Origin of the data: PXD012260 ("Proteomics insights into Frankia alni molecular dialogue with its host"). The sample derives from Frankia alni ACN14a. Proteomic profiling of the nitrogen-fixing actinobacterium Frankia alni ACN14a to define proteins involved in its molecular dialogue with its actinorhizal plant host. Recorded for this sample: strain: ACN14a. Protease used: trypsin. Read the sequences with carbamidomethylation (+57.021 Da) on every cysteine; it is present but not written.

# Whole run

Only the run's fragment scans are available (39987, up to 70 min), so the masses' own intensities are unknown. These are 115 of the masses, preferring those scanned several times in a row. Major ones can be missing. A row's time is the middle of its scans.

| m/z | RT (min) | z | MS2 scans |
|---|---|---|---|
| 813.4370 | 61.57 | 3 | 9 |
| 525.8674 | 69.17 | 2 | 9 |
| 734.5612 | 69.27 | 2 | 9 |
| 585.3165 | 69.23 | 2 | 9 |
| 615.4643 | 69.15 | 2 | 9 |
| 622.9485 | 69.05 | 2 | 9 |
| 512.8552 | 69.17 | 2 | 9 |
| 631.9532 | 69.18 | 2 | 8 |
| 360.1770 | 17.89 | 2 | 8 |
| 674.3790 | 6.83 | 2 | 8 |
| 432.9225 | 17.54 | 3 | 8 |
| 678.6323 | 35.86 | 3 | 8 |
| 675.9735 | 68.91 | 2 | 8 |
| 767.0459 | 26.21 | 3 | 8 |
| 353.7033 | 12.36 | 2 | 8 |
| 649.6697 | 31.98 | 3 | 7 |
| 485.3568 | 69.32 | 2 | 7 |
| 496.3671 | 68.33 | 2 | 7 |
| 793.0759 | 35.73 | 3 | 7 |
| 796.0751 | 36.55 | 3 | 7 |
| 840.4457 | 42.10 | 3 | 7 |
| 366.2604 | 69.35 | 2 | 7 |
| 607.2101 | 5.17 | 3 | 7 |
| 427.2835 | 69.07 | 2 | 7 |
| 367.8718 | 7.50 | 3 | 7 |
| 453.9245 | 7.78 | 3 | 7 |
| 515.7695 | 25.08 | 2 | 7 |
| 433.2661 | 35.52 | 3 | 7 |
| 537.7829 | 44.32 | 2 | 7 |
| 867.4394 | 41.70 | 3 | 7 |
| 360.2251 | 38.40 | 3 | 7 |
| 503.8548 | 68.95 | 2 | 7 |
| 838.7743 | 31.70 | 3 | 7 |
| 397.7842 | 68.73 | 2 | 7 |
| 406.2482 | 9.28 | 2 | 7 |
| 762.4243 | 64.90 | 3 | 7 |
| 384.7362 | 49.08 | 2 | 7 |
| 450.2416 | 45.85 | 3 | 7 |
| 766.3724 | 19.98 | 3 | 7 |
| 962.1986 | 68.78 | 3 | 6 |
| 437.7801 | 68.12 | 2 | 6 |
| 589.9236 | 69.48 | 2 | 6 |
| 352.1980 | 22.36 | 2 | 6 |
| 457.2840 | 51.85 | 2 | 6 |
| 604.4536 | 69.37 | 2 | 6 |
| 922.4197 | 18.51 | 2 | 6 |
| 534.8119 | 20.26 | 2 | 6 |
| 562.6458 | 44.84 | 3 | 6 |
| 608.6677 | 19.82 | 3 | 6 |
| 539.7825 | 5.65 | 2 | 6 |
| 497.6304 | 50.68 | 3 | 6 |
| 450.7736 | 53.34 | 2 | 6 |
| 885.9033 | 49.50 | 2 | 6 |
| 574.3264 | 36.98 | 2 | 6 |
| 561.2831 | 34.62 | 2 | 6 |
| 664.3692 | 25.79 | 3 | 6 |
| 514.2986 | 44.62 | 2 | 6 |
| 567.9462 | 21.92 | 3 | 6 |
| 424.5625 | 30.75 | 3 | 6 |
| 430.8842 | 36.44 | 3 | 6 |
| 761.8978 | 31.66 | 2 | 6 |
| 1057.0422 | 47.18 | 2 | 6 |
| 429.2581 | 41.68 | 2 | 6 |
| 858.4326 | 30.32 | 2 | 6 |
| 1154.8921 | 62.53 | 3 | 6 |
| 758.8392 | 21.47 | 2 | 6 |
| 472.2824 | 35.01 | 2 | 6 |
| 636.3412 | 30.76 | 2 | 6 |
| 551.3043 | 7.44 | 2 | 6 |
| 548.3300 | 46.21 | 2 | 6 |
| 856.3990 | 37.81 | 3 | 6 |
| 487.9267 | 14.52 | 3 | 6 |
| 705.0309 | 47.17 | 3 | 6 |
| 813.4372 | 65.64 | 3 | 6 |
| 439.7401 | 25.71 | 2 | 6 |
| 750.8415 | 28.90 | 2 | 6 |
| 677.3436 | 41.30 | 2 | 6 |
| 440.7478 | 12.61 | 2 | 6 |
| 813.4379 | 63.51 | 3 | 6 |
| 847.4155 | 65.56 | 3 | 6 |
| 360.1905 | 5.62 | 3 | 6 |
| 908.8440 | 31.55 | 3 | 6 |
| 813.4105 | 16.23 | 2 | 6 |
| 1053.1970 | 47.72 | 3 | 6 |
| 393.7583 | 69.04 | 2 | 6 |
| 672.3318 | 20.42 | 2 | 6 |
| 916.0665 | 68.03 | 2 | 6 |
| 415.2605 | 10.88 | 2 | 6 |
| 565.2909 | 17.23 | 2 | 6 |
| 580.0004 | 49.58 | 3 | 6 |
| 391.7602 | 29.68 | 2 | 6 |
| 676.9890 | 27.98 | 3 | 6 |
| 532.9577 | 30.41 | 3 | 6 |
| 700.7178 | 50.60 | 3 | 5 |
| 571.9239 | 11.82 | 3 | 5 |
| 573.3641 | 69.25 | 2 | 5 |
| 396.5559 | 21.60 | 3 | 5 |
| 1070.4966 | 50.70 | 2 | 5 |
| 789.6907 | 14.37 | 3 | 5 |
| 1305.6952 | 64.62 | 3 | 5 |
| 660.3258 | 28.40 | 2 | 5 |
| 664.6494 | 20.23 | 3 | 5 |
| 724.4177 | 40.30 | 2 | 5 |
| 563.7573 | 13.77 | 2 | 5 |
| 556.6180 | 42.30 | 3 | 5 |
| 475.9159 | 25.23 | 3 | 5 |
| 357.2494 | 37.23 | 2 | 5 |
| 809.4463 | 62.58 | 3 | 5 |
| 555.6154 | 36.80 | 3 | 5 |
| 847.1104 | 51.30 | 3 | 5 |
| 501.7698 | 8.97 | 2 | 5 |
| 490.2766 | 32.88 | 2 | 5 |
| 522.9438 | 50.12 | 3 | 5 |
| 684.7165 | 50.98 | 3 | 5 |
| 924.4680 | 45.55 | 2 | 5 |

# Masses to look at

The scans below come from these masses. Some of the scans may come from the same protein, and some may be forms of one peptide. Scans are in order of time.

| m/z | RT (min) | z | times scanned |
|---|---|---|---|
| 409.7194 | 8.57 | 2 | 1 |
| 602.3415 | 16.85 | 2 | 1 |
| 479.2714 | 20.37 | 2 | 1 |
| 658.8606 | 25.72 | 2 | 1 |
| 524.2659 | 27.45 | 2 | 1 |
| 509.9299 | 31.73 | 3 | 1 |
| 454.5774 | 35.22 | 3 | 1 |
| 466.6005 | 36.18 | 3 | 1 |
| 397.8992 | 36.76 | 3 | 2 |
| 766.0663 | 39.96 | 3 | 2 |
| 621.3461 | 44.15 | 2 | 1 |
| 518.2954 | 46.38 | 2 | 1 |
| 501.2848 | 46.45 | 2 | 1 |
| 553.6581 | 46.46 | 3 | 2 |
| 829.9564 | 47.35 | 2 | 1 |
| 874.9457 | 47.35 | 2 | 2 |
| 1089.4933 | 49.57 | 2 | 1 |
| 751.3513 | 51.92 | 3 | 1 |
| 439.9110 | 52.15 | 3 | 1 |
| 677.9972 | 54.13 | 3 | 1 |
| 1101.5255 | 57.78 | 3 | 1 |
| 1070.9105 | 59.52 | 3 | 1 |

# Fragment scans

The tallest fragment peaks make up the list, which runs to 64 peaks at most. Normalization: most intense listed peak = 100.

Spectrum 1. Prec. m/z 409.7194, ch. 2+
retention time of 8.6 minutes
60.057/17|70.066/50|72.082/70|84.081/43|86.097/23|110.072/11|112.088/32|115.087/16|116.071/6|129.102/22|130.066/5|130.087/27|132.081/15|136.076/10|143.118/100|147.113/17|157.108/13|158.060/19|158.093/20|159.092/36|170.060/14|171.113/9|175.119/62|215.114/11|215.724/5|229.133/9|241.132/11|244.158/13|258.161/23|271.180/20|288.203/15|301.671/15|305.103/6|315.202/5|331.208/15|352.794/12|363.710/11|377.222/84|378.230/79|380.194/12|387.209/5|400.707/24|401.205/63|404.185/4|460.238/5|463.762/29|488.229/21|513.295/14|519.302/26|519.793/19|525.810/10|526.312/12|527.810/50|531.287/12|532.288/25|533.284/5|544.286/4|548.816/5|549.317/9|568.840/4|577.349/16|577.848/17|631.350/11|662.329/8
Peptide: RMAEVGR
Certainty: firm, 98%
From: Valine dehydrogenase (ValDH) (vdh, Q0RUC9)
Peak annotations: 72.08 [V immonium]; 112.09 [R-NH3 immonium]; 157.11 [y1-H2O]; 158.09 [y1-NH3]; 175.12 [y1]; 215.11 [y2-NH3]; 331.21 [y3]; 401.21 [p-NH3++]; 488.23 [b4]; 531.29 [y5]; 662.33 [y6]

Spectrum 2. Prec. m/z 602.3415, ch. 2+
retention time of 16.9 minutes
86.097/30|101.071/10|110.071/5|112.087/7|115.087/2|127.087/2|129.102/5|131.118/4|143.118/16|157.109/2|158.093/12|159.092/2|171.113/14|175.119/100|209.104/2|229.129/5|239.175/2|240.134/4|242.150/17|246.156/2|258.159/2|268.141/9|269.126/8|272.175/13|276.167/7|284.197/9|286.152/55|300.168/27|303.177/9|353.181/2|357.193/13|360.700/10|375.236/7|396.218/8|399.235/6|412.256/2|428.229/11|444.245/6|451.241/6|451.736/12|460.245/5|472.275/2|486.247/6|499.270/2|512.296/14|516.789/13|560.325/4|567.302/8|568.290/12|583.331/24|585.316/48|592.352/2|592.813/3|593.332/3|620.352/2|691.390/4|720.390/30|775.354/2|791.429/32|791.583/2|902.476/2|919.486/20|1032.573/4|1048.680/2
Peptide: GLLQAHAHVTR picked at isotope +1
Certainty: firm, 99%
From: MarR-family transcriptional regulator (FRAAL6084, Q0RCW6)
Peak annotations: 86.10 [L/I immonium]; 101.07 [Q immonium]; 110.07 [H immonium]; 112.09 [R-NH3 immonium]; 143.12 [a2]; 157.11 [y1-H2O]; 158.09 [y1-NH3]; 171.11 [b2]; 175.12 [y1]; 209.10 [int AH]; 242.15 [int LQ]; 258.16 [y2-H2O]; 276.17 [y2]; 284.20 [b3]; 360.70 [y6++]; 375.24 [y3]; 396.22 [y7++]; 412.26 [b4]; 451.24 [y8-H2O++]; 451.74 [y8-NH3++]; 460.25 [y8++]; 512.30 [y4]; 516.79 [y9++]; 583.33 [y5]; 593.33 [p-NH3++]; 620.35 [b6]; 691.39 [b7]; 720.39 [y6]; 791.43 [y7]; 919.49 [y8]; 1032.57 [y9]

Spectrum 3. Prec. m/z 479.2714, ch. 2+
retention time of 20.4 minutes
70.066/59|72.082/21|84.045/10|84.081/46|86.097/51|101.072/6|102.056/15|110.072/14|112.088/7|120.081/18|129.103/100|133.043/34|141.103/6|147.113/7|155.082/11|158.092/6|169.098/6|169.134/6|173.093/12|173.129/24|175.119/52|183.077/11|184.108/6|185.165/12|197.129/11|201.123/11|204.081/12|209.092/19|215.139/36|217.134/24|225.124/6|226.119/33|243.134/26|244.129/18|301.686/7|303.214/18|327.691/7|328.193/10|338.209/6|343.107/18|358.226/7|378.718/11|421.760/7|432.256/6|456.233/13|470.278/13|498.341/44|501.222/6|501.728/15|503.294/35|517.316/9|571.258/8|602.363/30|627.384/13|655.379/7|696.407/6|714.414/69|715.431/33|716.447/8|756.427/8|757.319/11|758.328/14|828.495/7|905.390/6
Peptide: DKSEPLLR
Certainty: firm, 99%
From: Valine dehydrogenase (ValDH) (vdh, Q0RUC9)
Peak annotations: 70.07 [P immonium]; 84.05 [E-H2O immonium]; 84.08 [K-NH3 immonium]; 86.10 [L/I immonium]; 102.06 [E immonium]; 112.09 [R-NH3 immonium]; 158.09 [y1-NH3]; 175.12 [y1]; 226.12 [b2-H2O]; 244.13 [b2]; 421.76 [y7++]; 498.34 [y4]; 627.38 [y5]; 696.41 [y6-H2O]; 714.41 [y6]

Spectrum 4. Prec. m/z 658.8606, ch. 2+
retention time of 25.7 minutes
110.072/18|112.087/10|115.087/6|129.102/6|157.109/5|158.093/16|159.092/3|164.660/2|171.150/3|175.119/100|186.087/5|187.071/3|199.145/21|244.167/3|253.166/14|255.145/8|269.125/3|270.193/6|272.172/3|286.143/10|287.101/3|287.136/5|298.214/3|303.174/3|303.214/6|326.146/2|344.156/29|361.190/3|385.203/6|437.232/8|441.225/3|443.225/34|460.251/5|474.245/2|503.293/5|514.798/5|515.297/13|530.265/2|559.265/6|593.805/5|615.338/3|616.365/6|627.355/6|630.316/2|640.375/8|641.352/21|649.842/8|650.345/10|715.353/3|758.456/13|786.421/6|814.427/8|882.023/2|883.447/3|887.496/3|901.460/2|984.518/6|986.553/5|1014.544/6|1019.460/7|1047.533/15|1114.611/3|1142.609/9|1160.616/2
Peptide: LRCEGVVSLQR
Certainty: firm, 99%
From: Acetyltransferase (FRAAL1247, Q0RRB2)
Peak annotations: 112.09 [R-NH3 immonium]; 157.11 [y1-H2O]; 158.09 [y1-NH3]; 171.15 [int VV-CO]; 175.12 [y1]; 187.07 [int EG]; 199.15 [int VV]; 253.17 [b2-NH3]; 270.19 [b2]; 303.17 [y2]; 503.29 [y4]; 559.27 [b4]; 593.81 [y10-NH3++]; 649.84 [p-H2O++]; 650.35 [p-NH3++]; 715.35 [b6]; 758.46 [y7]; 814.43 [b7]; 883.45 [b8-H2O]; 887.50 [y8]; 901.46 [b8]; 986.55 [a9]; 1014.54 [b9]; 1047.53 [y9]; 1114.61 [a10]; 1142.61 [b10]

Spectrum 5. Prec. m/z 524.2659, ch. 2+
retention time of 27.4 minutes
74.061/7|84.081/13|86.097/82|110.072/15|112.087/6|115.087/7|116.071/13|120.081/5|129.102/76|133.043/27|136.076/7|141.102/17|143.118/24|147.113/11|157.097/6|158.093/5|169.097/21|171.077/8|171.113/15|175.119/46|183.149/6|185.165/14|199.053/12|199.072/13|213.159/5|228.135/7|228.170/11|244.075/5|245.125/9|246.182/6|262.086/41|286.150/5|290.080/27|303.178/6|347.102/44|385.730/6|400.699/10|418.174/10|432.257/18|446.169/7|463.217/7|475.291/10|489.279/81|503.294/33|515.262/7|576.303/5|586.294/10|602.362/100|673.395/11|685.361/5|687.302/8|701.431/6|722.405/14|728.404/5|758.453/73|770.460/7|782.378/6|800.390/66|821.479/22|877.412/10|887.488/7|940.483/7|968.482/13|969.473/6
Relative to scan 4, the neutral mass is about 269.19 Da lighter. Shared peaks include scan 4's y1, y2, y4, y7 and y8. Moved by the same mass: that scan's b4 to 290.08 (b2 here), b6 to 446.17 (b4 here).
Peptide: CEGVVSLQR
Certainty: firm, 99%
From: Acetyltransferase (FRAAL1247, Q0RRB2)
Peak annotations: 86.10 [L/I immonium]; 112.09 [R-NH3 immonium]; 129.10 [int GV-CO]; 133.04 [a1]; 157.10 [int GV]; 158.09 [y1-NH3]; 175.12 [y1]; 262.09 [a2]; 286.15 [y2-NH3]; 290.08 [b2]; 303.18 [y2]; 347.10 [b3]; 418.17 [a4]; 446.17 [b4]; 503.29 [y4]; 515.26 [p-H2O++]; 602.36 [y5]; 701.43 [y6]; 758.45 [y7]; 887.49 [y8]

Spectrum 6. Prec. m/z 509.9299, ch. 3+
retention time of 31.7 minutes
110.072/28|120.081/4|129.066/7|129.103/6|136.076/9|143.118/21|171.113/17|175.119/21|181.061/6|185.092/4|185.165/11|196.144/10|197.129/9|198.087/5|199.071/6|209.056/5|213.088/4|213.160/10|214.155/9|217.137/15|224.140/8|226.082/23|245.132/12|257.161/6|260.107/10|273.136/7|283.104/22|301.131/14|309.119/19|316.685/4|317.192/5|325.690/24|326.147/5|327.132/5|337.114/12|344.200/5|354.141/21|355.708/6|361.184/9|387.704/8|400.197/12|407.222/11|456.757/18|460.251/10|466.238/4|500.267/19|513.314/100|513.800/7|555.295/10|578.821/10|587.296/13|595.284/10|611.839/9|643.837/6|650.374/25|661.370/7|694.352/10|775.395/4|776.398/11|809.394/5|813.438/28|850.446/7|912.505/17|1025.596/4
Peptide: ENGAMIVYHPVAAR
Certainty: firm, 99%
From: LarA-like N-terminal domain-containing protein (FRAAL3757, Q0RJB2)
Peak annotations: 110.07 [H immonium]; 129.07 [int GA]; 136.08 [Y immonium]; 143.12 [int VA-CO]; 171.11 [int VA]; 175.12 [y1]; 185.17 [int IV-CO]; 197.13 [int PV]; 213.16 [int IV]; 217.14 [int MI-CO]; 226.08 [b2-H2O]; 245.13 [int MI]; 257.16 [y5++]; 260.11 [int GAM]; 273.14 [int YH-CO]; 283.10 [b3-H2O]; 301.13 [int YH]; 317.19 [y3]; 325.69 [y6++]; 344.20 [int MIV]; 354.14 [b4-H2O]; 400.20 [int VYH]; 407.22 [y7++]; 456.76 [y8++]; 513.31 [y5]; 578.82 [y10++]; 650.37 [y6]; 813.44 [y7]; 912.51 [y8]; 1025.60 [y9]

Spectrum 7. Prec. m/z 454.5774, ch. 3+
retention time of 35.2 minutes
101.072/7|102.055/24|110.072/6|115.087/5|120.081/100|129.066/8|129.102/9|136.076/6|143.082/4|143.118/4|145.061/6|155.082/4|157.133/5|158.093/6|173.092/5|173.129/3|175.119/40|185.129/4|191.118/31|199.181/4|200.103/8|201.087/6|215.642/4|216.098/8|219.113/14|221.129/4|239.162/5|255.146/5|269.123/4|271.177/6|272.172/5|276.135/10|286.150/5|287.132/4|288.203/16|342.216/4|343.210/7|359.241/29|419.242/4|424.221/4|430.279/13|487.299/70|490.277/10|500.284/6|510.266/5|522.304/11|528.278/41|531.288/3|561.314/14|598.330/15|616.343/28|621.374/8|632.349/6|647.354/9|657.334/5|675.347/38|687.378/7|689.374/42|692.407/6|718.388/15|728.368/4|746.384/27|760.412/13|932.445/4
Peptide: ERIEFAEGAALR
Certainty: firm, 99%
From: Acetyltransferase (FRAAL1247, Q0RRB2)
Peak annotations: 101.07 [int GA-CO]; 102.06 [a1]; 115.09 [int AA-CO]; 120.08 [F immonium]; 129.07 [int GA]; 143.08 [int AA]; 157.13 [int AL-CO]; 158.09 [y1-NH3]; 173.09 [int AE-CO]; 175.12 [y1]; 185.13 [int AL]; 191.12 [b3-H2O++]; 200.10 [int GAA]; 201.09 [int AE]; 215.64 [y4++]; 269.12 [b2-NH3]; 271.18 [y2-NH3]; 286.15 [b2]; 288.20 [y2]; 342.22 [y3-NH3]; 359.24 [y3]; 430.28 [y4]; 487.30 [y5]; 500.28 [a4]; 510.27 [b4-H2O]; 528.28 [b4]; 598.33 [y6-H2O]; 616.34 [y6]; 647.35 [a5]; 657.33 [b5-H2O]; 675.35 [b5]; 687.38 [y7]; 718.39 [a6]; 728.37 [b6-H2O]; 746.38 [b6]; 932.45 [b8]
Likely interfering peptide: FAGAAAFPR, charge 2, m/z 454.24; its peaks: 219.11 [b2]; 272.17 [y2]; 276.14 [b3]; 419.24 [y3]; 490.28 [y4]; 561.31 [y5]; 632.35 [y6]; 689.37 [y7]; 760.41 [y8]

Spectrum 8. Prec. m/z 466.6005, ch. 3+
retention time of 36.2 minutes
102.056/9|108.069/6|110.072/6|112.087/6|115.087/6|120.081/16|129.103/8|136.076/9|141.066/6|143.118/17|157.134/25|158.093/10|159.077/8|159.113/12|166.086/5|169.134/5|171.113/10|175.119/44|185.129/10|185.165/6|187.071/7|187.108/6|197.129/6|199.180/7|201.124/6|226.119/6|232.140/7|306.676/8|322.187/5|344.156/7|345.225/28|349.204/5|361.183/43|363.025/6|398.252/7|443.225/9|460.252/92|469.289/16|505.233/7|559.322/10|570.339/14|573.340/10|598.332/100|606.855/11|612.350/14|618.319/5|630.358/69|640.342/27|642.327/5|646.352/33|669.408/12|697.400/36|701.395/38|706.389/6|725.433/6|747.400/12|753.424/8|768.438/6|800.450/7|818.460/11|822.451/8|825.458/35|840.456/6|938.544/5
Peptide: RLGAAEVAGIVGER
Certainty: firm, 99%
From: LarA-like N-terminal domain-containing protein (FRAAL3757, Q0RJB2)
Peak annotations: 102.06 [E immonium]; 112.09 [R-NH3 immonium]; 143.12 [int LG-CO]; 158.09 [y1-NH3]; 159.08 [int GE-CO]; 171.11 [int LG]; 175.12 [y1]; 187.07 [int GE]; 306.68 [y6-H2O++]; 344.16 [y3-NH3]; 349.20 [b7++]; 361.18 [y3]; 398.25 [b4]; 443.23 [y4-NH3]; 460.25 [y4]; 469.29 [b5]; 570.34 [a6]; 573.34 [y5]; 598.33 [b6]; 630.36 [y6]; 669.41 [a7]; 697.40 [b7]; 701.40 [y7]; 768.44 [b8]; 825.46 [b9]; 938.54 [b10]

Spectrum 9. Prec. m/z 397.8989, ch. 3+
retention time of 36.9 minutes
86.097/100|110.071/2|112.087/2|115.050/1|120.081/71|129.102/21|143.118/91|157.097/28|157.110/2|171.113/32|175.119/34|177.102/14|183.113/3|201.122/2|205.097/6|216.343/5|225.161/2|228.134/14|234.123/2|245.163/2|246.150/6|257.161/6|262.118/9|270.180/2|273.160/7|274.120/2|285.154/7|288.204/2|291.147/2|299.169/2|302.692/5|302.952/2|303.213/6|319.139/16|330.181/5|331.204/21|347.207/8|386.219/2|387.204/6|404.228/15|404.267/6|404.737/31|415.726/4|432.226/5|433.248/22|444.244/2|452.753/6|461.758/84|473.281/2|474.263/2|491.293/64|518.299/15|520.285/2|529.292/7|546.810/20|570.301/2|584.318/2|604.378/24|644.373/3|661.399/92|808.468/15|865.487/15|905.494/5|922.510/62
Peptide: VGLGGFGLSTKR
Certainty: firm, 99%
From: Acetyltransferase (FRAAL1247, Q0RRB2)
Peak annotations: 86.10 [L/I immonium]; 112.09 [R-NH3 immonium]; 115.05 [int GG]; 120.08 [F immonium]; 129.10 [a2]; 143.12 [int GL-CO]; 157.10 [b2]; 157.11 [y1-H2O]; 171.11 [int GL]; 175.12 [y1]; 177.10 [int GF-CO]; 183.11 [int LS-H2O]; 201.12 [int LS]; 205.10 [int GF]; 228.13 [int GLG]; 246.15 [y4++]; 262.12 [int GGF]; 270.18 [b3]; 285.15 [int GLGG]; 302.69 [y5++]; 303.21 [y2]; 319.14 [int GGFG]; 331.20 [y6++]; 404.74 [y7++]; 433.25 [y8++]; 452.75 [y9-H2O++]; 461.76 [y9++]; 473.28 [y4-H2O]; 474.26 [y4-NH3]; 491.29 [y4]; 518.30 [y10++]; 546.81 [y11++]; 570.30 [b7-H2O]; 604.38 [y5]; 644.37 [y6-NH3]; 661.40 [y6]; 808.47 [y7]; 865.49 [y8]; 922.51 [y9]

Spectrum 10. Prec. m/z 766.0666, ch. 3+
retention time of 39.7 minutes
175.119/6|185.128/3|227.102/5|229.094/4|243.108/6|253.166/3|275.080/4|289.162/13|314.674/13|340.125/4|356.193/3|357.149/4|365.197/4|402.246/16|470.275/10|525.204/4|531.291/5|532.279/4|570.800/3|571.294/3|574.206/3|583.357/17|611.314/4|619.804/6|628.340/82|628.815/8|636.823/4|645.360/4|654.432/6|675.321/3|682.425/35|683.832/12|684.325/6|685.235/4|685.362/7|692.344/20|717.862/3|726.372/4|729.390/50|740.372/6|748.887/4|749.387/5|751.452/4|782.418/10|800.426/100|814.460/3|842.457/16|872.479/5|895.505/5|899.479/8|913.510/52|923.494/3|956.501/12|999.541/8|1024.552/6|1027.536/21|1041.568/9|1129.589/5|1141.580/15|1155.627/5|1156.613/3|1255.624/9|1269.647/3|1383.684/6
Peptide: LRAEIVCGGANNQLATPEIGGR
Certainty: firm, 99%
From: Valine dehydrogenase (ValDH) (vdh, Q0RUC9)
Peak annotations: 175.12 [y1]; 185.13 [int LA]; 227.10 [int PE]; 229.09 [int NN]; 243.11 [int NQ]; 253.17 [b2-NH3]; 275.08 [int CGG]; 289.16 [y3]; 314.67 [y6++]; 356.19 [y7-H2O++]; 365.20 [y7++]; 402.25 [y4]; 470.28 [b4]; 531.29 [y5]; 571.29 [b11++]; 583.36 [b5]; 611.31 [y6-NH3]; 619.80 [b12-NH3++]; 628.34 [y6]; 654.43 [a6]; 682.43 [b6]; 683.83 [b13-NH3++]; 692.34 [b13++]; 729.39 [y7]; 740.37 [b14-NH3++]; 748.89 [b14++]; 749.39 [b14++ M+1]; 782.42 [y8-H2O]; 800.43 [y8]; 814.46 [a7]; 842.46 [b7]; 895.51 [y9-H2O]; 899.48 [b8]; 913.51 [y9]; 956.50 [b9]; 999.54 [a10]; 1024.55 [y10-NH3]; 1027.54 [b10]; 1041.57 [y10]; 1141.58 [b11]; 1255.62 [b12]; 1269.65 [y12]; 1383.68 [b13]

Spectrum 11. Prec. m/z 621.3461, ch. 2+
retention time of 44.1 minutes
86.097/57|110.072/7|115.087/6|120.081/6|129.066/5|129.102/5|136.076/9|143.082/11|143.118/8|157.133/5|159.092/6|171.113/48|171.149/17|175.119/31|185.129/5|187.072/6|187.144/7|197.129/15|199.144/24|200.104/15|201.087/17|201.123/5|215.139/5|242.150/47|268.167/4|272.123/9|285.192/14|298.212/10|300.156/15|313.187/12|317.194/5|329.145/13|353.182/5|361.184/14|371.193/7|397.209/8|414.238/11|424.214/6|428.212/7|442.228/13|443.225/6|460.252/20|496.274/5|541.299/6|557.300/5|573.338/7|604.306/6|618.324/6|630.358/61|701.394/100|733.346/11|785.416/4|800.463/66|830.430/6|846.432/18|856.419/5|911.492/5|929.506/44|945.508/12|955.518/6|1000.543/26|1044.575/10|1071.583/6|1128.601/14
Relative to scan 8, the neutral mass is about 156.10 Da lighter. Recurring here: scan 8's y1, y3, y4, y5, y6 and y7. Moved by the same mass: scan 8's b4 to 242.15 (b3 here), b5 to 313.19 (b4 here), b6 to 442.23 (b5 here), b7 to 541.30 (b6 here).
Peptide: LGAAEVAGIVGER
Certainty: firm, 99%
From: LarA-like N-terminal domain-containing protein (FRAAL3757, Q0RJB2)
Peak annotations: 86.10 [L/I immonium]; 115.09 [int AA-CO]; 129.07 [int GA]; 143.08 [int AA]; 143.12 [a2]; 171.11 [b2]; 175.12 [y1]; 187.07 [int GE]; 200.10 [int GAA]; 201.09 [int AE]; 242.15 [b3]; 272.12 [int AAE]; 285.19 [a4]; 300.16 [int AEV]; 313.19 [b4]; 329.15 [int GAAE]; 361.18 [y3]; 371.19 [int AAEV]; 414.24 [a5]; 442.23 [b5]; 443.23 [y4-NH3]; 460.25 [y4]; 541.30 [b6]; 573.34 [y5]; 630.36 [y6]; 701.39 [y7]; 800.46 [y8]; 911.49 [y9-H2O]; 929.51 [y9]; 1000.54 [y10]; 1071.58 [y11]; 1128.60 [y12]

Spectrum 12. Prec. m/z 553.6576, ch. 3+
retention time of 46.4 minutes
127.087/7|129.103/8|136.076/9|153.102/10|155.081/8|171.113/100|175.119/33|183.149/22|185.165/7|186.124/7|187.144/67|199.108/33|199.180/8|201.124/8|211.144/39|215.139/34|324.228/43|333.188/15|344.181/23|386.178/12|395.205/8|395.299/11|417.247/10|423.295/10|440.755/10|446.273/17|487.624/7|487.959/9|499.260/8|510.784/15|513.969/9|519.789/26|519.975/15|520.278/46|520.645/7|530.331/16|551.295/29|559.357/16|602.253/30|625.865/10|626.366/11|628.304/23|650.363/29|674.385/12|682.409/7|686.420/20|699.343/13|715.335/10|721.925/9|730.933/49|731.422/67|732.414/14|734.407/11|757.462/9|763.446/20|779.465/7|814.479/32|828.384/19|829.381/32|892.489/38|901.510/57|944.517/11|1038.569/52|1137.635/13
Peptide: TPPLLVHSGAGVLLER
Certainty: firm, 99%
From: LarA-like N-terminal domain-containing protein (FRAAL3757, Q0RJB2)
Peak annotations: 171.11 [a2]; 175.12 [y1]; 199.11 [b2]; 324.23 [int PLL]; 417.25 [y3]; 423.30 [int PLLV]; 487.62 [y14+++]; 487.96 [y14+++ M+1]; 510.78 [y10-H2O++]; 519.79 [y10++]; 519.98 [y15+++]; 530.33 [y4]; 625.87 [y12++]; 626.37 [y12++ M+1]; 682.41 [y13++]; 686.42 [y6]; 721.93 [y14-H2O++]; 730.93 [y14++]; 757.46 [y7]; 779.47 [y15++]; 814.48 [y8]; 901.51 [y9]; 1038.57 [y10]; 1137.64 [y11]
Likely interfering peptide: TLEIVGVGYR, charge 2, m/z 553.81; its peaks: 215.14 [b2]; 344.18 [b3]; 395.21 [y3]; 551.30 [y5]; 650.36 [y6]; 763.45 [y7]; 892.49 [y8]

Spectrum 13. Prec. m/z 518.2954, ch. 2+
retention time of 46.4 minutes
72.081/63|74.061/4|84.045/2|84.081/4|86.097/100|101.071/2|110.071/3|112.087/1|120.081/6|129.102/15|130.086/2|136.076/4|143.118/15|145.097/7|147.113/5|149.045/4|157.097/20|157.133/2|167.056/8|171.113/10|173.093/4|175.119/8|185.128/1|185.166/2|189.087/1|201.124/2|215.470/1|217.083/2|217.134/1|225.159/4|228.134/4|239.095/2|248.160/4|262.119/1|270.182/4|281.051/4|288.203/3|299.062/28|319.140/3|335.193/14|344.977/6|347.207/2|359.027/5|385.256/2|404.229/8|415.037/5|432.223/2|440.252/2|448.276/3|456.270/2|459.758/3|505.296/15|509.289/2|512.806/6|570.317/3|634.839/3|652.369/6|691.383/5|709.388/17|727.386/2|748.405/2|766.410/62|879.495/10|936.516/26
Relative to scan 9, the neutral mass is about 156.10 Da lighter. Shared peaks include scan 9's b2 and b3. Shifted by that mass: scan 9's y2 to 147.11 (y1 here), y4 to 335.19 (y3 here), y5 to 448.28 (y4 here), y6 to 505.30 (y5 here), y7 to 652.37 (y6 here).
Peptide: VGLGGFGLSTK
Certainty: firm, 99%
From: Acetyltransferase (FRAAL1247, Q0RRB2)
Peak annotations: 72.08 [V immonium]; 74.06 [T immonium]; 84.08 [K-NH3 immonium]; 86.10 [L/I immonium]; 120.08 [F immonium]; 129.10 [a2]; 130.09 [y1-NH3]; 143.12 [int GL-CO]; 147.11 [y1]; 157.10 [b2]; 171.11 [int GL]; 189.09 [int ST]; 201.12 [int LS]; 228.13 [int GLG]; 248.16 [y2]; 262.12 [int GGF]; 270.18 [b3]; 319.14 [int GGFG]; 335.19 [y3]; 440.25 [y9++]; 448.28 [y4]; 459.76 [y10-H2O++]; 505.30 [y5]; 509.29 [p-H2O++]; 652.37 [y6]; 691.38 [y7-H2O]; 709.39 [y7]; 748.41 [y8-H2O]; 766.41 [y8]; 879.50 [y9]; 936.52 [y10]

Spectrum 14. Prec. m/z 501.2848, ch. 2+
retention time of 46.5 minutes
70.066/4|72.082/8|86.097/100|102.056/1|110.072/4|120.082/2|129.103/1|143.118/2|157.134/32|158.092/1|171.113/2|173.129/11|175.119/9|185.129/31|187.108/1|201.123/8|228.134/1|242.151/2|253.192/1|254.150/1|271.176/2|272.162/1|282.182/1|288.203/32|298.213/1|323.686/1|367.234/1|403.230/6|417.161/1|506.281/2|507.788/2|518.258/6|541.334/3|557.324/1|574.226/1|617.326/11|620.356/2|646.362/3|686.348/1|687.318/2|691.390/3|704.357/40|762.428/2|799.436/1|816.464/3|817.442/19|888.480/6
Peptide: LAISVDDLR
Certainty: firm, 99%
From: LarA-like N-terminal domain-containing protein (FRAAL3757, Q0RJB2)
Peak annotations: 72.08 [V immonium]; 86.10 [L/I immonium]; 157.13 [a2]; 158.09 [y1-NH3]; 173.13 [int IS-CO]; 175.12 [y1]; 185.13 [b2]; 187.11 [int SV]; 201.12 [int IS]; 254.15 [int AIS-H2O]; 271.18 [y2-NH3]; 272.16 [int AIS]; 288.20 [y2]; 298.21 [b3]; 367.23 [b4-H2O]; 403.23 [y3]; 417.16 [int SVDD]; 518.26 [y4]; 617.33 [y5]; 686.35 [y6-H2O]; 704.36 [y6]; 799.44 [y7-H2O]; 817.44 [y7]; 888.48 [y8]

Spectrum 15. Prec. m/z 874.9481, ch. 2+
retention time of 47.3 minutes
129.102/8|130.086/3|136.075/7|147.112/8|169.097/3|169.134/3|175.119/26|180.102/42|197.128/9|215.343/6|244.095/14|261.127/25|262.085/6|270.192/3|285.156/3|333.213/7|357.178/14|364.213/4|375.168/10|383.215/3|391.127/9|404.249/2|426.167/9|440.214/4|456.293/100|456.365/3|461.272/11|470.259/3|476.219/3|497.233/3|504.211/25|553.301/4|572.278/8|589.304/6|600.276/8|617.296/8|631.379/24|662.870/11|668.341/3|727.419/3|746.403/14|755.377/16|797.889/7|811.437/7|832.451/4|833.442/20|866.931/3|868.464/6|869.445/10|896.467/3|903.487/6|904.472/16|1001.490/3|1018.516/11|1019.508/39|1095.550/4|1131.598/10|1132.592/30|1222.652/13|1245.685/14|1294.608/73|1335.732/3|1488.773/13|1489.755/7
Peptide: LM[+15.9949]NELIDASNGLGASVK picked at isotope +1
Certainty: good, 90%
From: Small ribosomal subunit protein uS7 (rpsG, Q0RRS5)
Peak annotations: 129.10 [y1-H2O]; 130.09 [y1-NH3]; 147.11 [y1]; 197.13 [b2-CH4SO]; 261.13 [b2]; 285.16 [int NGL]; 333.21 [y3]; 357.18 [int NEL]; 375.17 [b3]; 391.13 [int M[+15.9949]NE]; 404.25 [y4]; 440.21 [b4-CH4SO]; 461.27 [y5]; 470.26 [int NELI]; 476.22 [a4]; 504.21 [b4]; 553.30 [b5-CH4SO]; 589.30 [a5]; 600.28 [b5-NH3]; 617.30 [b5]; 631.38 [y7]; 832.45 [y9]; 903.49 [y10]; 1001.49 [y11-NH3]; 1018.52 [y11]; 1131.60 [y12]; 1132.59 [y12 M+1]

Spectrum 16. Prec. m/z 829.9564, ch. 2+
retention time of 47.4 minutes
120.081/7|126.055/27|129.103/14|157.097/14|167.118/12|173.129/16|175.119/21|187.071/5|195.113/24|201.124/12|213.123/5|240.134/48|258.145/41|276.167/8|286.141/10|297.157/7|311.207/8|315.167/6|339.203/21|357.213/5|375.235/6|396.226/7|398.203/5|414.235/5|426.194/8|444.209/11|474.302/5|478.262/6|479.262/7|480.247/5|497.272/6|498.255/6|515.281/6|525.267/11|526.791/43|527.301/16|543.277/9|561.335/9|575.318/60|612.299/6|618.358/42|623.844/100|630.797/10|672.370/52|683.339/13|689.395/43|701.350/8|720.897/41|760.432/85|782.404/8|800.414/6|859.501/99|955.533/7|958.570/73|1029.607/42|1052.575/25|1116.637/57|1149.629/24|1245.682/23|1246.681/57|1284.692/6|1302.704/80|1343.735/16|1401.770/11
Peptide: GVTVGESAVVAAGSVVTR
Certainty: firm, 99%
From: Acetyltransferase (FRAAL1247, Q0RRB2)
Peak annotations: 129.10 [a2]; 157.10 [b2]; 173.13 [int VT-CO]; 175.12 [y1]; 187.07 [int GE]; 201.12 [int VT]; 240.13 [b3-H2O]; 258.15 [b3]; 276.17 [y2]; 286.14 [int VGE]; 315.17 [int AGSV]; 339.20 [b4-H2O]; 357.21 [b4]; 375.24 [y3]; 396.23 [b5-H2O]; 414.24 [b5]; 474.30 [y4]; 515.28 [a6]; 525.27 [b6-H2O]; 543.28 [b6]; 561.34 [y5]; 612.30 [b7-H2O]; 618.36 [y6]; 672.37 [y7-NH3]; 683.34 [b8-H2O]; 689.40 [y7]; 701.35 [b8]; 760.43 [y8]; 782.40 [b9-H2O]; 800.41 [b9]; 859.50 [y9]; 958.57 [y10]; 1029.61 [y11]; 1116.64 [y12]; 1245.68 [y13]; 1284.69 [b15]; 1302.70 [y14]; 1401.77 [y15]
Likely interfering peptide: FAPPPPPPEQAELLR, charge 2, m/z 829.95; its peaks: 1052.58 [y9]; 1149.63 [y10]; 1246.68 [y11]; 1343.74 [y12]

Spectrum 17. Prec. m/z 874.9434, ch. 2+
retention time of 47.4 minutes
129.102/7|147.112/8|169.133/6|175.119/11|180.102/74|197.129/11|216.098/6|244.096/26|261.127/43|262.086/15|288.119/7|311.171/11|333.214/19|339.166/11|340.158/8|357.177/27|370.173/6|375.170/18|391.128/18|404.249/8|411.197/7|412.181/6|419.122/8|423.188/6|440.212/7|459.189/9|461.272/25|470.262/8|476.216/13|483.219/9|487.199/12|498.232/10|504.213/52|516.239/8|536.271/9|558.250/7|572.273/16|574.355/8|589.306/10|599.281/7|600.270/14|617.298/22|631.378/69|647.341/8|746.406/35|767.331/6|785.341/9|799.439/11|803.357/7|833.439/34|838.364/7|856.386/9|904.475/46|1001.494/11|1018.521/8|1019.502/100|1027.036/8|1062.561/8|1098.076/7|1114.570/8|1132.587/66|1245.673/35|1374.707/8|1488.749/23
Peptide: LM[+15.9949]NELIDASNGLGASVK picked at isotope +1
Certainty: good, 90%
From: Small ribosomal subunit protein uS7 (rpsG, Q0RRS5)
Peak annotations: 129.10 [y1-H2O]; 147.11 [y1]; 197.13 [b2-CH4SO]; 216.10 [int GAS]; 261.13 [b2]; 311.17 [b3-CH4SO]; 333.21 [y3]; 339.17 [int NEL-H2O]; 357.18 [int NEL]; 375.17 [b3]; 391.13 [int M[+15.9949]NE]; 404.25 [y4]; 440.21 [b4-CH4SO]; 461.27 [y5]; 470.26 [int NELI]; 476.22 [a4]; 504.21 [b4]; 574.36 [y6]; 589.31 [a5]; 599.28 [b5-H2O]; 600.27 [b5-NH3]; 617.30 [b5]; 631.38 [y7]; 1001.49 [y11-NH3]; 1018.52 [y11]; 1114.57 [y12-NH3]

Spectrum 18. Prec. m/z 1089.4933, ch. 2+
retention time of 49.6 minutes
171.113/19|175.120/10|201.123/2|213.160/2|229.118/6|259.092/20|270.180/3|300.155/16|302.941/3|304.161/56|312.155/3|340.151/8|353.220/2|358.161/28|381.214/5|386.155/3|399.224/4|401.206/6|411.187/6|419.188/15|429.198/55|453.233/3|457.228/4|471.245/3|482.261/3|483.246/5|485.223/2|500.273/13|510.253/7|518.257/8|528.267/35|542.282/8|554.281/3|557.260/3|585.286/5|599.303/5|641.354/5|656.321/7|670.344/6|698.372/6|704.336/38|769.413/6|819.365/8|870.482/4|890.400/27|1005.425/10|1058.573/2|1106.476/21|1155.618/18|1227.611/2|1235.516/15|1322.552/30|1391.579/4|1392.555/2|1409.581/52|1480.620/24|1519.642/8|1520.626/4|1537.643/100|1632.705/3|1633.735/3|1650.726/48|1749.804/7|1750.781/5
Peptide: AVEEVIGASSETDADWVDER
Certainty: firm, 99%
From: MarR-family transcriptional regulator (FRAAL6084, Q0RCW6)
Peak annotations: 171.11 [b2]; 175.12 [y1]; 201.12 [int VE-CO]; 213.16 [int VI]; 229.12 [int VE]; 259.09 [int EE]; 270.18 [int VIG]; 300.16 [b3]; 304.16 [y2]; 340.15 [int VEE-H2O]; 358.16 [int VEE]; 399.22 [int EVIG]; 401.21 [a4]; 411.19 [b4-H2O]; 419.19 [y3]; 429.20 [b4]; 457.23 [int VEEV]; 471.25 [int EEVI]; 500.27 [a5]; 510.25 [b5-H2O]; 518.26 [y4]; 528.27 [b5]; 641.35 [b6]; 698.37 [b7]; 704.34 [y5]; 769.41 [b8]; 819.37 [y6]; 890.40 [y7]; 1005.43 [y8]; 1106.48 [y9]; 1235.52 [y10]; 1322.55 [y11]; 1391.58 [y12-H2O]; 1392.56 [y12-NH3]; 1409.58 [y12]; 1480.62 [y13]; 1519.64 [y14-H2O]; 1520.63 [y14-NH3]; 1537.64 [y14]; 1632.71 [y15-H2O]; 1650.73 [y15]; 1749.80 [y16]

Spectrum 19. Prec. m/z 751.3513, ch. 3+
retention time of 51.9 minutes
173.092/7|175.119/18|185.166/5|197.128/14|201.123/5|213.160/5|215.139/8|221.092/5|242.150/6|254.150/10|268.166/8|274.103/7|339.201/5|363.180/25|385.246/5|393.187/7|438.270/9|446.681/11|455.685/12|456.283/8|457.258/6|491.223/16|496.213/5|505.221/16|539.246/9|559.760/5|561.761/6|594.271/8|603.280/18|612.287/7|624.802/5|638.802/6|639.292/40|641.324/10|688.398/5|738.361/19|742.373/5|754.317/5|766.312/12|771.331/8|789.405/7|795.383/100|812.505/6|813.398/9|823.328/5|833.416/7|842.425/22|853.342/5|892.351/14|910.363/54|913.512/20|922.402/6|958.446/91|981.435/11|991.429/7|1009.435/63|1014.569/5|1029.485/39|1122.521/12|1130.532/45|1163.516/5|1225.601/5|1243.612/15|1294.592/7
Peptide: SPAHGGSGDSGVLTAYGVFEGMR
Certainty: firm, 99%
From: Valine dehydrogenase (ValDH) (vdh, Q0RUC9)
Peak annotations: 173.09 [int TA]; 175.12 [y1]; 185.17 [int VL-CO]; 197.13 [int LT-H2O]; 213.16 [int VL]; 215.14 [int LT]; 221.09 [int YG]; 363.18 [y3]; 385.25 [int VLTA]; 393.19 [b4]; 446.68 [b11-H2O++]; 455.69 [b11++]; 496.21 [b12-H2O++]; 505.22 [b12++]; 561.76 [b13++]; 603.28 [b14-H2O++]; 612.29 [b14++]; 638.80 [b15-H2O++]; 639.29 [y5]; 738.36 [y6]; 766.31 [b9]; 795.38 [y7]; 853.34 [b10]; 892.35 [b11-H2O]; 910.36 [b11]; 958.45 [y8]; 981.44 [a12]; 991.43 [b12-H2O]; 1009.44 [b12]; 1029.49 [y9]; 1122.52 [b13]; 1130.53 [y10]; 1225.60 [y11-H2O]; 1243.61 [y11]; 1294.59 [b15]

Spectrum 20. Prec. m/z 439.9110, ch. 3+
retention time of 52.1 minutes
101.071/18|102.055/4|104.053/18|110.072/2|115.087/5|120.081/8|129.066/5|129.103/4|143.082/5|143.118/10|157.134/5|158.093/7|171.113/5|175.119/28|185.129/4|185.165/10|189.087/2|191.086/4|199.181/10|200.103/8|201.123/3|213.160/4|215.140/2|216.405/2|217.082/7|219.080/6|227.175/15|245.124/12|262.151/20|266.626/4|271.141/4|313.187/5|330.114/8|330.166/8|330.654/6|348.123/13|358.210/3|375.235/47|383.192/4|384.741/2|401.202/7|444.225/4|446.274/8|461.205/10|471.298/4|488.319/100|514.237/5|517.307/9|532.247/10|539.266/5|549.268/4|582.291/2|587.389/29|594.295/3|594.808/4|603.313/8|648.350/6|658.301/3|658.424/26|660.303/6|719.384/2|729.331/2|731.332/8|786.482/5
Peptide: MSELAQAVLLSR
Certainty: firm, 99%
From: MarR-family transcriptional regulator (FRAAL6084, Q0RCW6)
Peak annotations: 101.07 [Q immonium]; 102.06 [E immonium]; 104.05 [M immonium]; 143.12 [int AV-CO]; 157.13 [int LA-CO]; 158.09 [y1-NH3]; 171.11 [int AV]; 175.12 [y1]; 185.13 [int LA]; 185.17 [int VL-CO]; 189.09 [int SE-CO]; 191.09 [a2]; 199.18 [int LL-CO]; 200.10 [int AQ]; 201.12 [int LS]; 213.16 [int VL]; 217.08 [int SE]; 219.08 [b2]; 227.18 [int LL]; 245.12 [y2-NH3]; 262.15 [y2]; 271.14 [int AQA]; 313.19 [int LAQ]; 330.11 [b3-H2O]; 330.17 [int SEL]; 348.12 [b3]; 358.21 [y3-NH3]; 375.24 [y3]; 384.74 [y7-H2O++]; 401.20 [int SELA]; 461.21 [b4]; 471.30 [y4-NH3]; 488.32 [y4]; 514.24 [b5-H2O]; 532.25 [b5]; 587.39 [y5]; 658.42 [y6]; 660.30 [b6]; 731.33 [b7]; 786.48 [y7]

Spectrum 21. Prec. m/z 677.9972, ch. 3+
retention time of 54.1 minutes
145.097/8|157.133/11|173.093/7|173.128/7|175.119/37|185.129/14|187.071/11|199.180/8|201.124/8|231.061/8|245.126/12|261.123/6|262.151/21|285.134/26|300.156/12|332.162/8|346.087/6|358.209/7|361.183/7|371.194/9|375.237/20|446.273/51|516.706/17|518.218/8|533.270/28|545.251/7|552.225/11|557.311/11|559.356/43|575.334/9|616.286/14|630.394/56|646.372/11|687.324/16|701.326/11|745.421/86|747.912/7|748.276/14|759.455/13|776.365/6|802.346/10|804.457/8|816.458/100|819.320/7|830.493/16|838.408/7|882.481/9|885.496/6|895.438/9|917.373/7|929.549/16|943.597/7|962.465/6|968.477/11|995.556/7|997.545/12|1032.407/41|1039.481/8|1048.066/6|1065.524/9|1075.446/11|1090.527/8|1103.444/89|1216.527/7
Peptide: FHPYAADDDALADALALSR
Certainty: firm, 99%
From: Valine dehydrogenase (ValDH) (vdh, Q0RUC9)
Peak annotations: 157.13 [int AL-CO]; 173.13 [int LS-CO]; 175.12 [y1]; 185.13 [int AL]; 187.07 [int AD]; 201.12 [int LS]; 231.06 [int DD]; 245.13 [y2-NH3]; 261.12 [int PY]; 262.15 [y2]; 285.13 [b2]; 300.16 [int DAL]; 332.16 [int PYA]; 346.09 [int DDD]; 358.21 [y3-NH3]; 371.19 [int DALA]; 375.24 [y3]; 446.27 [y4]; 516.71 [b9++]; 545.25 [b4]; 552.23 [b10++]; 559.36 [y5]; 616.29 [b5]; 630.39 [y6]; 687.32 [b6]; 745.42 [y7]; 802.35 [b7]; 816.46 [y8]; 917.37 [b8]; 929.55 [y9]; 1032.41 [b9]; 1075.45 [a10]; 1103.44 [b10]; 1216.53 [b11]

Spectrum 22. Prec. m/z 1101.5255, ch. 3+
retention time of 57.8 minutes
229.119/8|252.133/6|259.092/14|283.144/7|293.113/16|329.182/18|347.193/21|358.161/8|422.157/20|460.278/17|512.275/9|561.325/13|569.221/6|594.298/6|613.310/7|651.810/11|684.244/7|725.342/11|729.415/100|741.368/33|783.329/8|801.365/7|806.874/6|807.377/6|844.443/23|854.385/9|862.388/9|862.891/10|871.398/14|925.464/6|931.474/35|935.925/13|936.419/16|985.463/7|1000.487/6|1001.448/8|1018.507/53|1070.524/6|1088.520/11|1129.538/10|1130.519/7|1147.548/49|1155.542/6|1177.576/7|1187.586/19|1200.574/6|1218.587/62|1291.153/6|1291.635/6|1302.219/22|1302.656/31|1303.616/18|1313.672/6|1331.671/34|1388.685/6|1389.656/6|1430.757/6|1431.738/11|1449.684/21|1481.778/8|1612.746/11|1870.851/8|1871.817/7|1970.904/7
Peptide: FSQLHQPSYVDFYEEVLAESSDPATIEAK picked at isotope +2
Certainty: firm, 99%
From: LarA-like N-terminal domain-containing protein (FRAAL3757, Q0RJB2)
Peak annotations: 229.12 [int EV]; 259.09 [int EE]; 293.11 [int YE]; 329.18 [y3-H2O]; 347.19 [y3]; 358.16 [int EEV]; 422.16 [int YEE]; 460.28 [y4]; 512.28 [int PATIE]; 561.33 [y5]; 569.22 [int FYEE]; 594.30 [b10++]; 613.31 [b5]; 651.81 [b11++]; 725.34 [b12++]; 729.42 [y7]; 741.37 [b6]; 806.87 [b13++]; 807.38 [b13++ M+1]; 844.44 [y8]; 862.39 [b14-H2O++]; 862.89 [b14-NH3++]; 871.40 [b14++]; 931.47 [y9]; 935.93 [b15++]; 1000.49 [y10-H2O]; 1018.51 [y10]; 1088.52 [b9]; 1129.54 [y11-H2O]; 1130.52 [y11-NH3]; 1147.55 [y11]; 1187.59 [b10]; 1200.57 [y12-H2O]; 1218.59 [y12]; 1313.67 [y13-H2O]; 1331.67 [y13]; 1449.68 [b12]; 1612.75 [b13]

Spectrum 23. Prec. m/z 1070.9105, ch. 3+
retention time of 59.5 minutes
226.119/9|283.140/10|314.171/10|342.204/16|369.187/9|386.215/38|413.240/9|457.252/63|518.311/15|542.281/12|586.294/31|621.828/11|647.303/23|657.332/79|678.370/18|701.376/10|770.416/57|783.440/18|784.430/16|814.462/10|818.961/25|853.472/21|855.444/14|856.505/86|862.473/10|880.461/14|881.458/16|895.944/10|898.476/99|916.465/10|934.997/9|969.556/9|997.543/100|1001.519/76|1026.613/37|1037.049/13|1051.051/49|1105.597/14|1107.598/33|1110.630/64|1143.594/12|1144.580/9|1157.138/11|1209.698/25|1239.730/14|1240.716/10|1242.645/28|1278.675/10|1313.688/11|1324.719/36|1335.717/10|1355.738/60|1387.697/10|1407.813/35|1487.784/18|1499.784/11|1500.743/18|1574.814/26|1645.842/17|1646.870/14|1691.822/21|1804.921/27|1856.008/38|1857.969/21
Peptide: VLEAELEAIHHLPLASYDVLVQLAEAPNR
Certainty: firm, 99%
From: MarR-family transcriptional regulator (FRAAL6084, Q0RCW6)
Peak annotations: 283.14 [int APN]; 314.17 [int LEA]; 342.20 [b3]; 369.19 [y3-NH3]; 386.22 [y3]; 413.24 [b4]; 457.25 [y4]; 542.28 [b5]; 586.29 [y5]; 621.83 [b11++]; 657.33 [y6]; 678.37 [b12++]; 770.42 [y7]; 783.44 [b14++]; 818.96 [b15++]; 853.47 [b16-H2O++]; 855.44 [b8]; 862.47 [b16++]; 880.46 [y8-H2O]; 881.46 [y8-NH3]; 898.48 [y8]; 935.00 [b17-H2O++]; 997.54 [y9]; 1001.52 [b18++]; 1051.05 [b19++]; 1105.60 [b10]; 1107.60 [b20++]; 1110.63 [y10]; 1157.14 [b21++]; 1209.70 [y11]; 1242.65 [b11]; 1278.68 [y23++]; 1324.72 [y12]; 1355.74 [b12]; 1487.78 [y13]; 1499.78 [y27++]; 1574.81 [y14]; 1645.84 [y15]; 1856.01 [y17]
Likely interfering peptide: TYDGPLIRPLYTADDLPAGGVGLPGLAPFVR, charge 3, m/z 1071.24; its peaks: 518.31 [y4]; 647.30 [b6]; 856.51 [y8]; 1026.61 [y10]; 1239.73 [y13]; 1407.81 [y15]; 1691.82 [b15]; 1804.92 [b16]

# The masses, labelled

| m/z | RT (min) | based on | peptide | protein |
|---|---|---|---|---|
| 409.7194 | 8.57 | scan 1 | RMAEVGR | vdh |
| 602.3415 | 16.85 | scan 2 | GLLQAHAHVTR picked at isotope +1 | MarR-family transcriptional regulator (Q0RCW6) |
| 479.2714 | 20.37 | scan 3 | DKSEPLLR | vdh |
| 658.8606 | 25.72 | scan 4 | LRCEGVVSLQR | Acetyltransferase (Q0RRB2) |
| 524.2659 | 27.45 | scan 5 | CEGVVSLQR | Acetyltransferase (Q0RRB2) |
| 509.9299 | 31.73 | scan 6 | ENGAMIVYHPVAAR | LarA-like N-terminal domain-containing protein (Q0RJB2) |
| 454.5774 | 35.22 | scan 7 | ERIEFAEGAALR | Acetyltransferase (Q0RRB2) |
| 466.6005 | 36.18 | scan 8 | RLGAAEVAGIVGER | LarA-like N-terminal domain-containing protein (Q0RJB2) |
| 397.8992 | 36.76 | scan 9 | VGLGGFGLSTKR | Acetyltransferase (Q0RRB2) |
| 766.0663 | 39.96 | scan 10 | LRAEIVCGGANNQLATPEIGGR | vdh |
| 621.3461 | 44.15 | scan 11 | LGAAEVAGIVGER | LarA-like N-terminal domain-containing protein (Q0RJB2) |
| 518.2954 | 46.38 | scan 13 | VGLGGFGLSTK | Acetyltransferase (Q0RRB2) |
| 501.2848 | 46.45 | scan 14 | LAISVDDLR | LarA-like N-terminal domain-containing protein (Q0RJB2) |
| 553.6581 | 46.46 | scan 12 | TPPLLVHSGAGVLLER | LarA-like N-terminal domain-containing protein (Q0RJB2) |
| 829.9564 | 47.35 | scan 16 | GVTVGESAVVAAGSVVTR | Acetyltransferase (Q0RRB2) |
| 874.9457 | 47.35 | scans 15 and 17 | LM[+15.9949]NELIDASNGLGASVK picked at isotope +1 | rpsG |
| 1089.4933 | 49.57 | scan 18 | AVEEVIGASSETDADWVDER | MarR-family transcriptional regulator (Q0RCW6) |
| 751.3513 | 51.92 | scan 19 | SPAHGGSGDSGVLTAYGVFEGMR | vdh |
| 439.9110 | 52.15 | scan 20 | MSELAQAVLLSR | MarR-family transcriptional regulator (Q0RCW6) |
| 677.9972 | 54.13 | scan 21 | FHPYAADDDALADALALSR | vdh |
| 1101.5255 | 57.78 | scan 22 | FSQLHQPSYVDFYEEVLAESSDPATIEAK picked at isotope +2 | LarA-like N-terminal domain-containing protein (Q0RJB2) |
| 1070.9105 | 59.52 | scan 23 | VLEAELEAIHHLPLASYDVLVQLAEAPNR | MarR-family transcriptional regulator (Q0RCW6) |

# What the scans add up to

- Scans 1, 3, 10, 19 and 21: 5 peptides of Valine dehydrogenase (ValDH) (vdh, Q0RUC9). These scans cover residues 44-62, 89-96, 136-158, 252-273 and 343-349 of its 356 residues.
- Scans 2, 18, 20 and 23: 4 peptides of MarR-family transcriptional regulator (FRAAL6084, Q0RCW6). These scans cover residues 2-21, 28-67 and 71-82 of its 173 residues.
- Scans 4, 5, 7, 9, 13 and 16: 6 peptides of Acetyltransferase (FRAAL1247, Q0RRB2). These scans cover residues 41-64, 77-87 and 170-187 of its 210 residues.
- Scans 6, 8, 11, 12, 14 and 22: 6 peptides of LarA-like N-terminal domain-containing protein (FRAAL3757, Q0RJB2). These scans cover residues 19-34, 81-89, 131-144 and 397-439 of its 534 residues.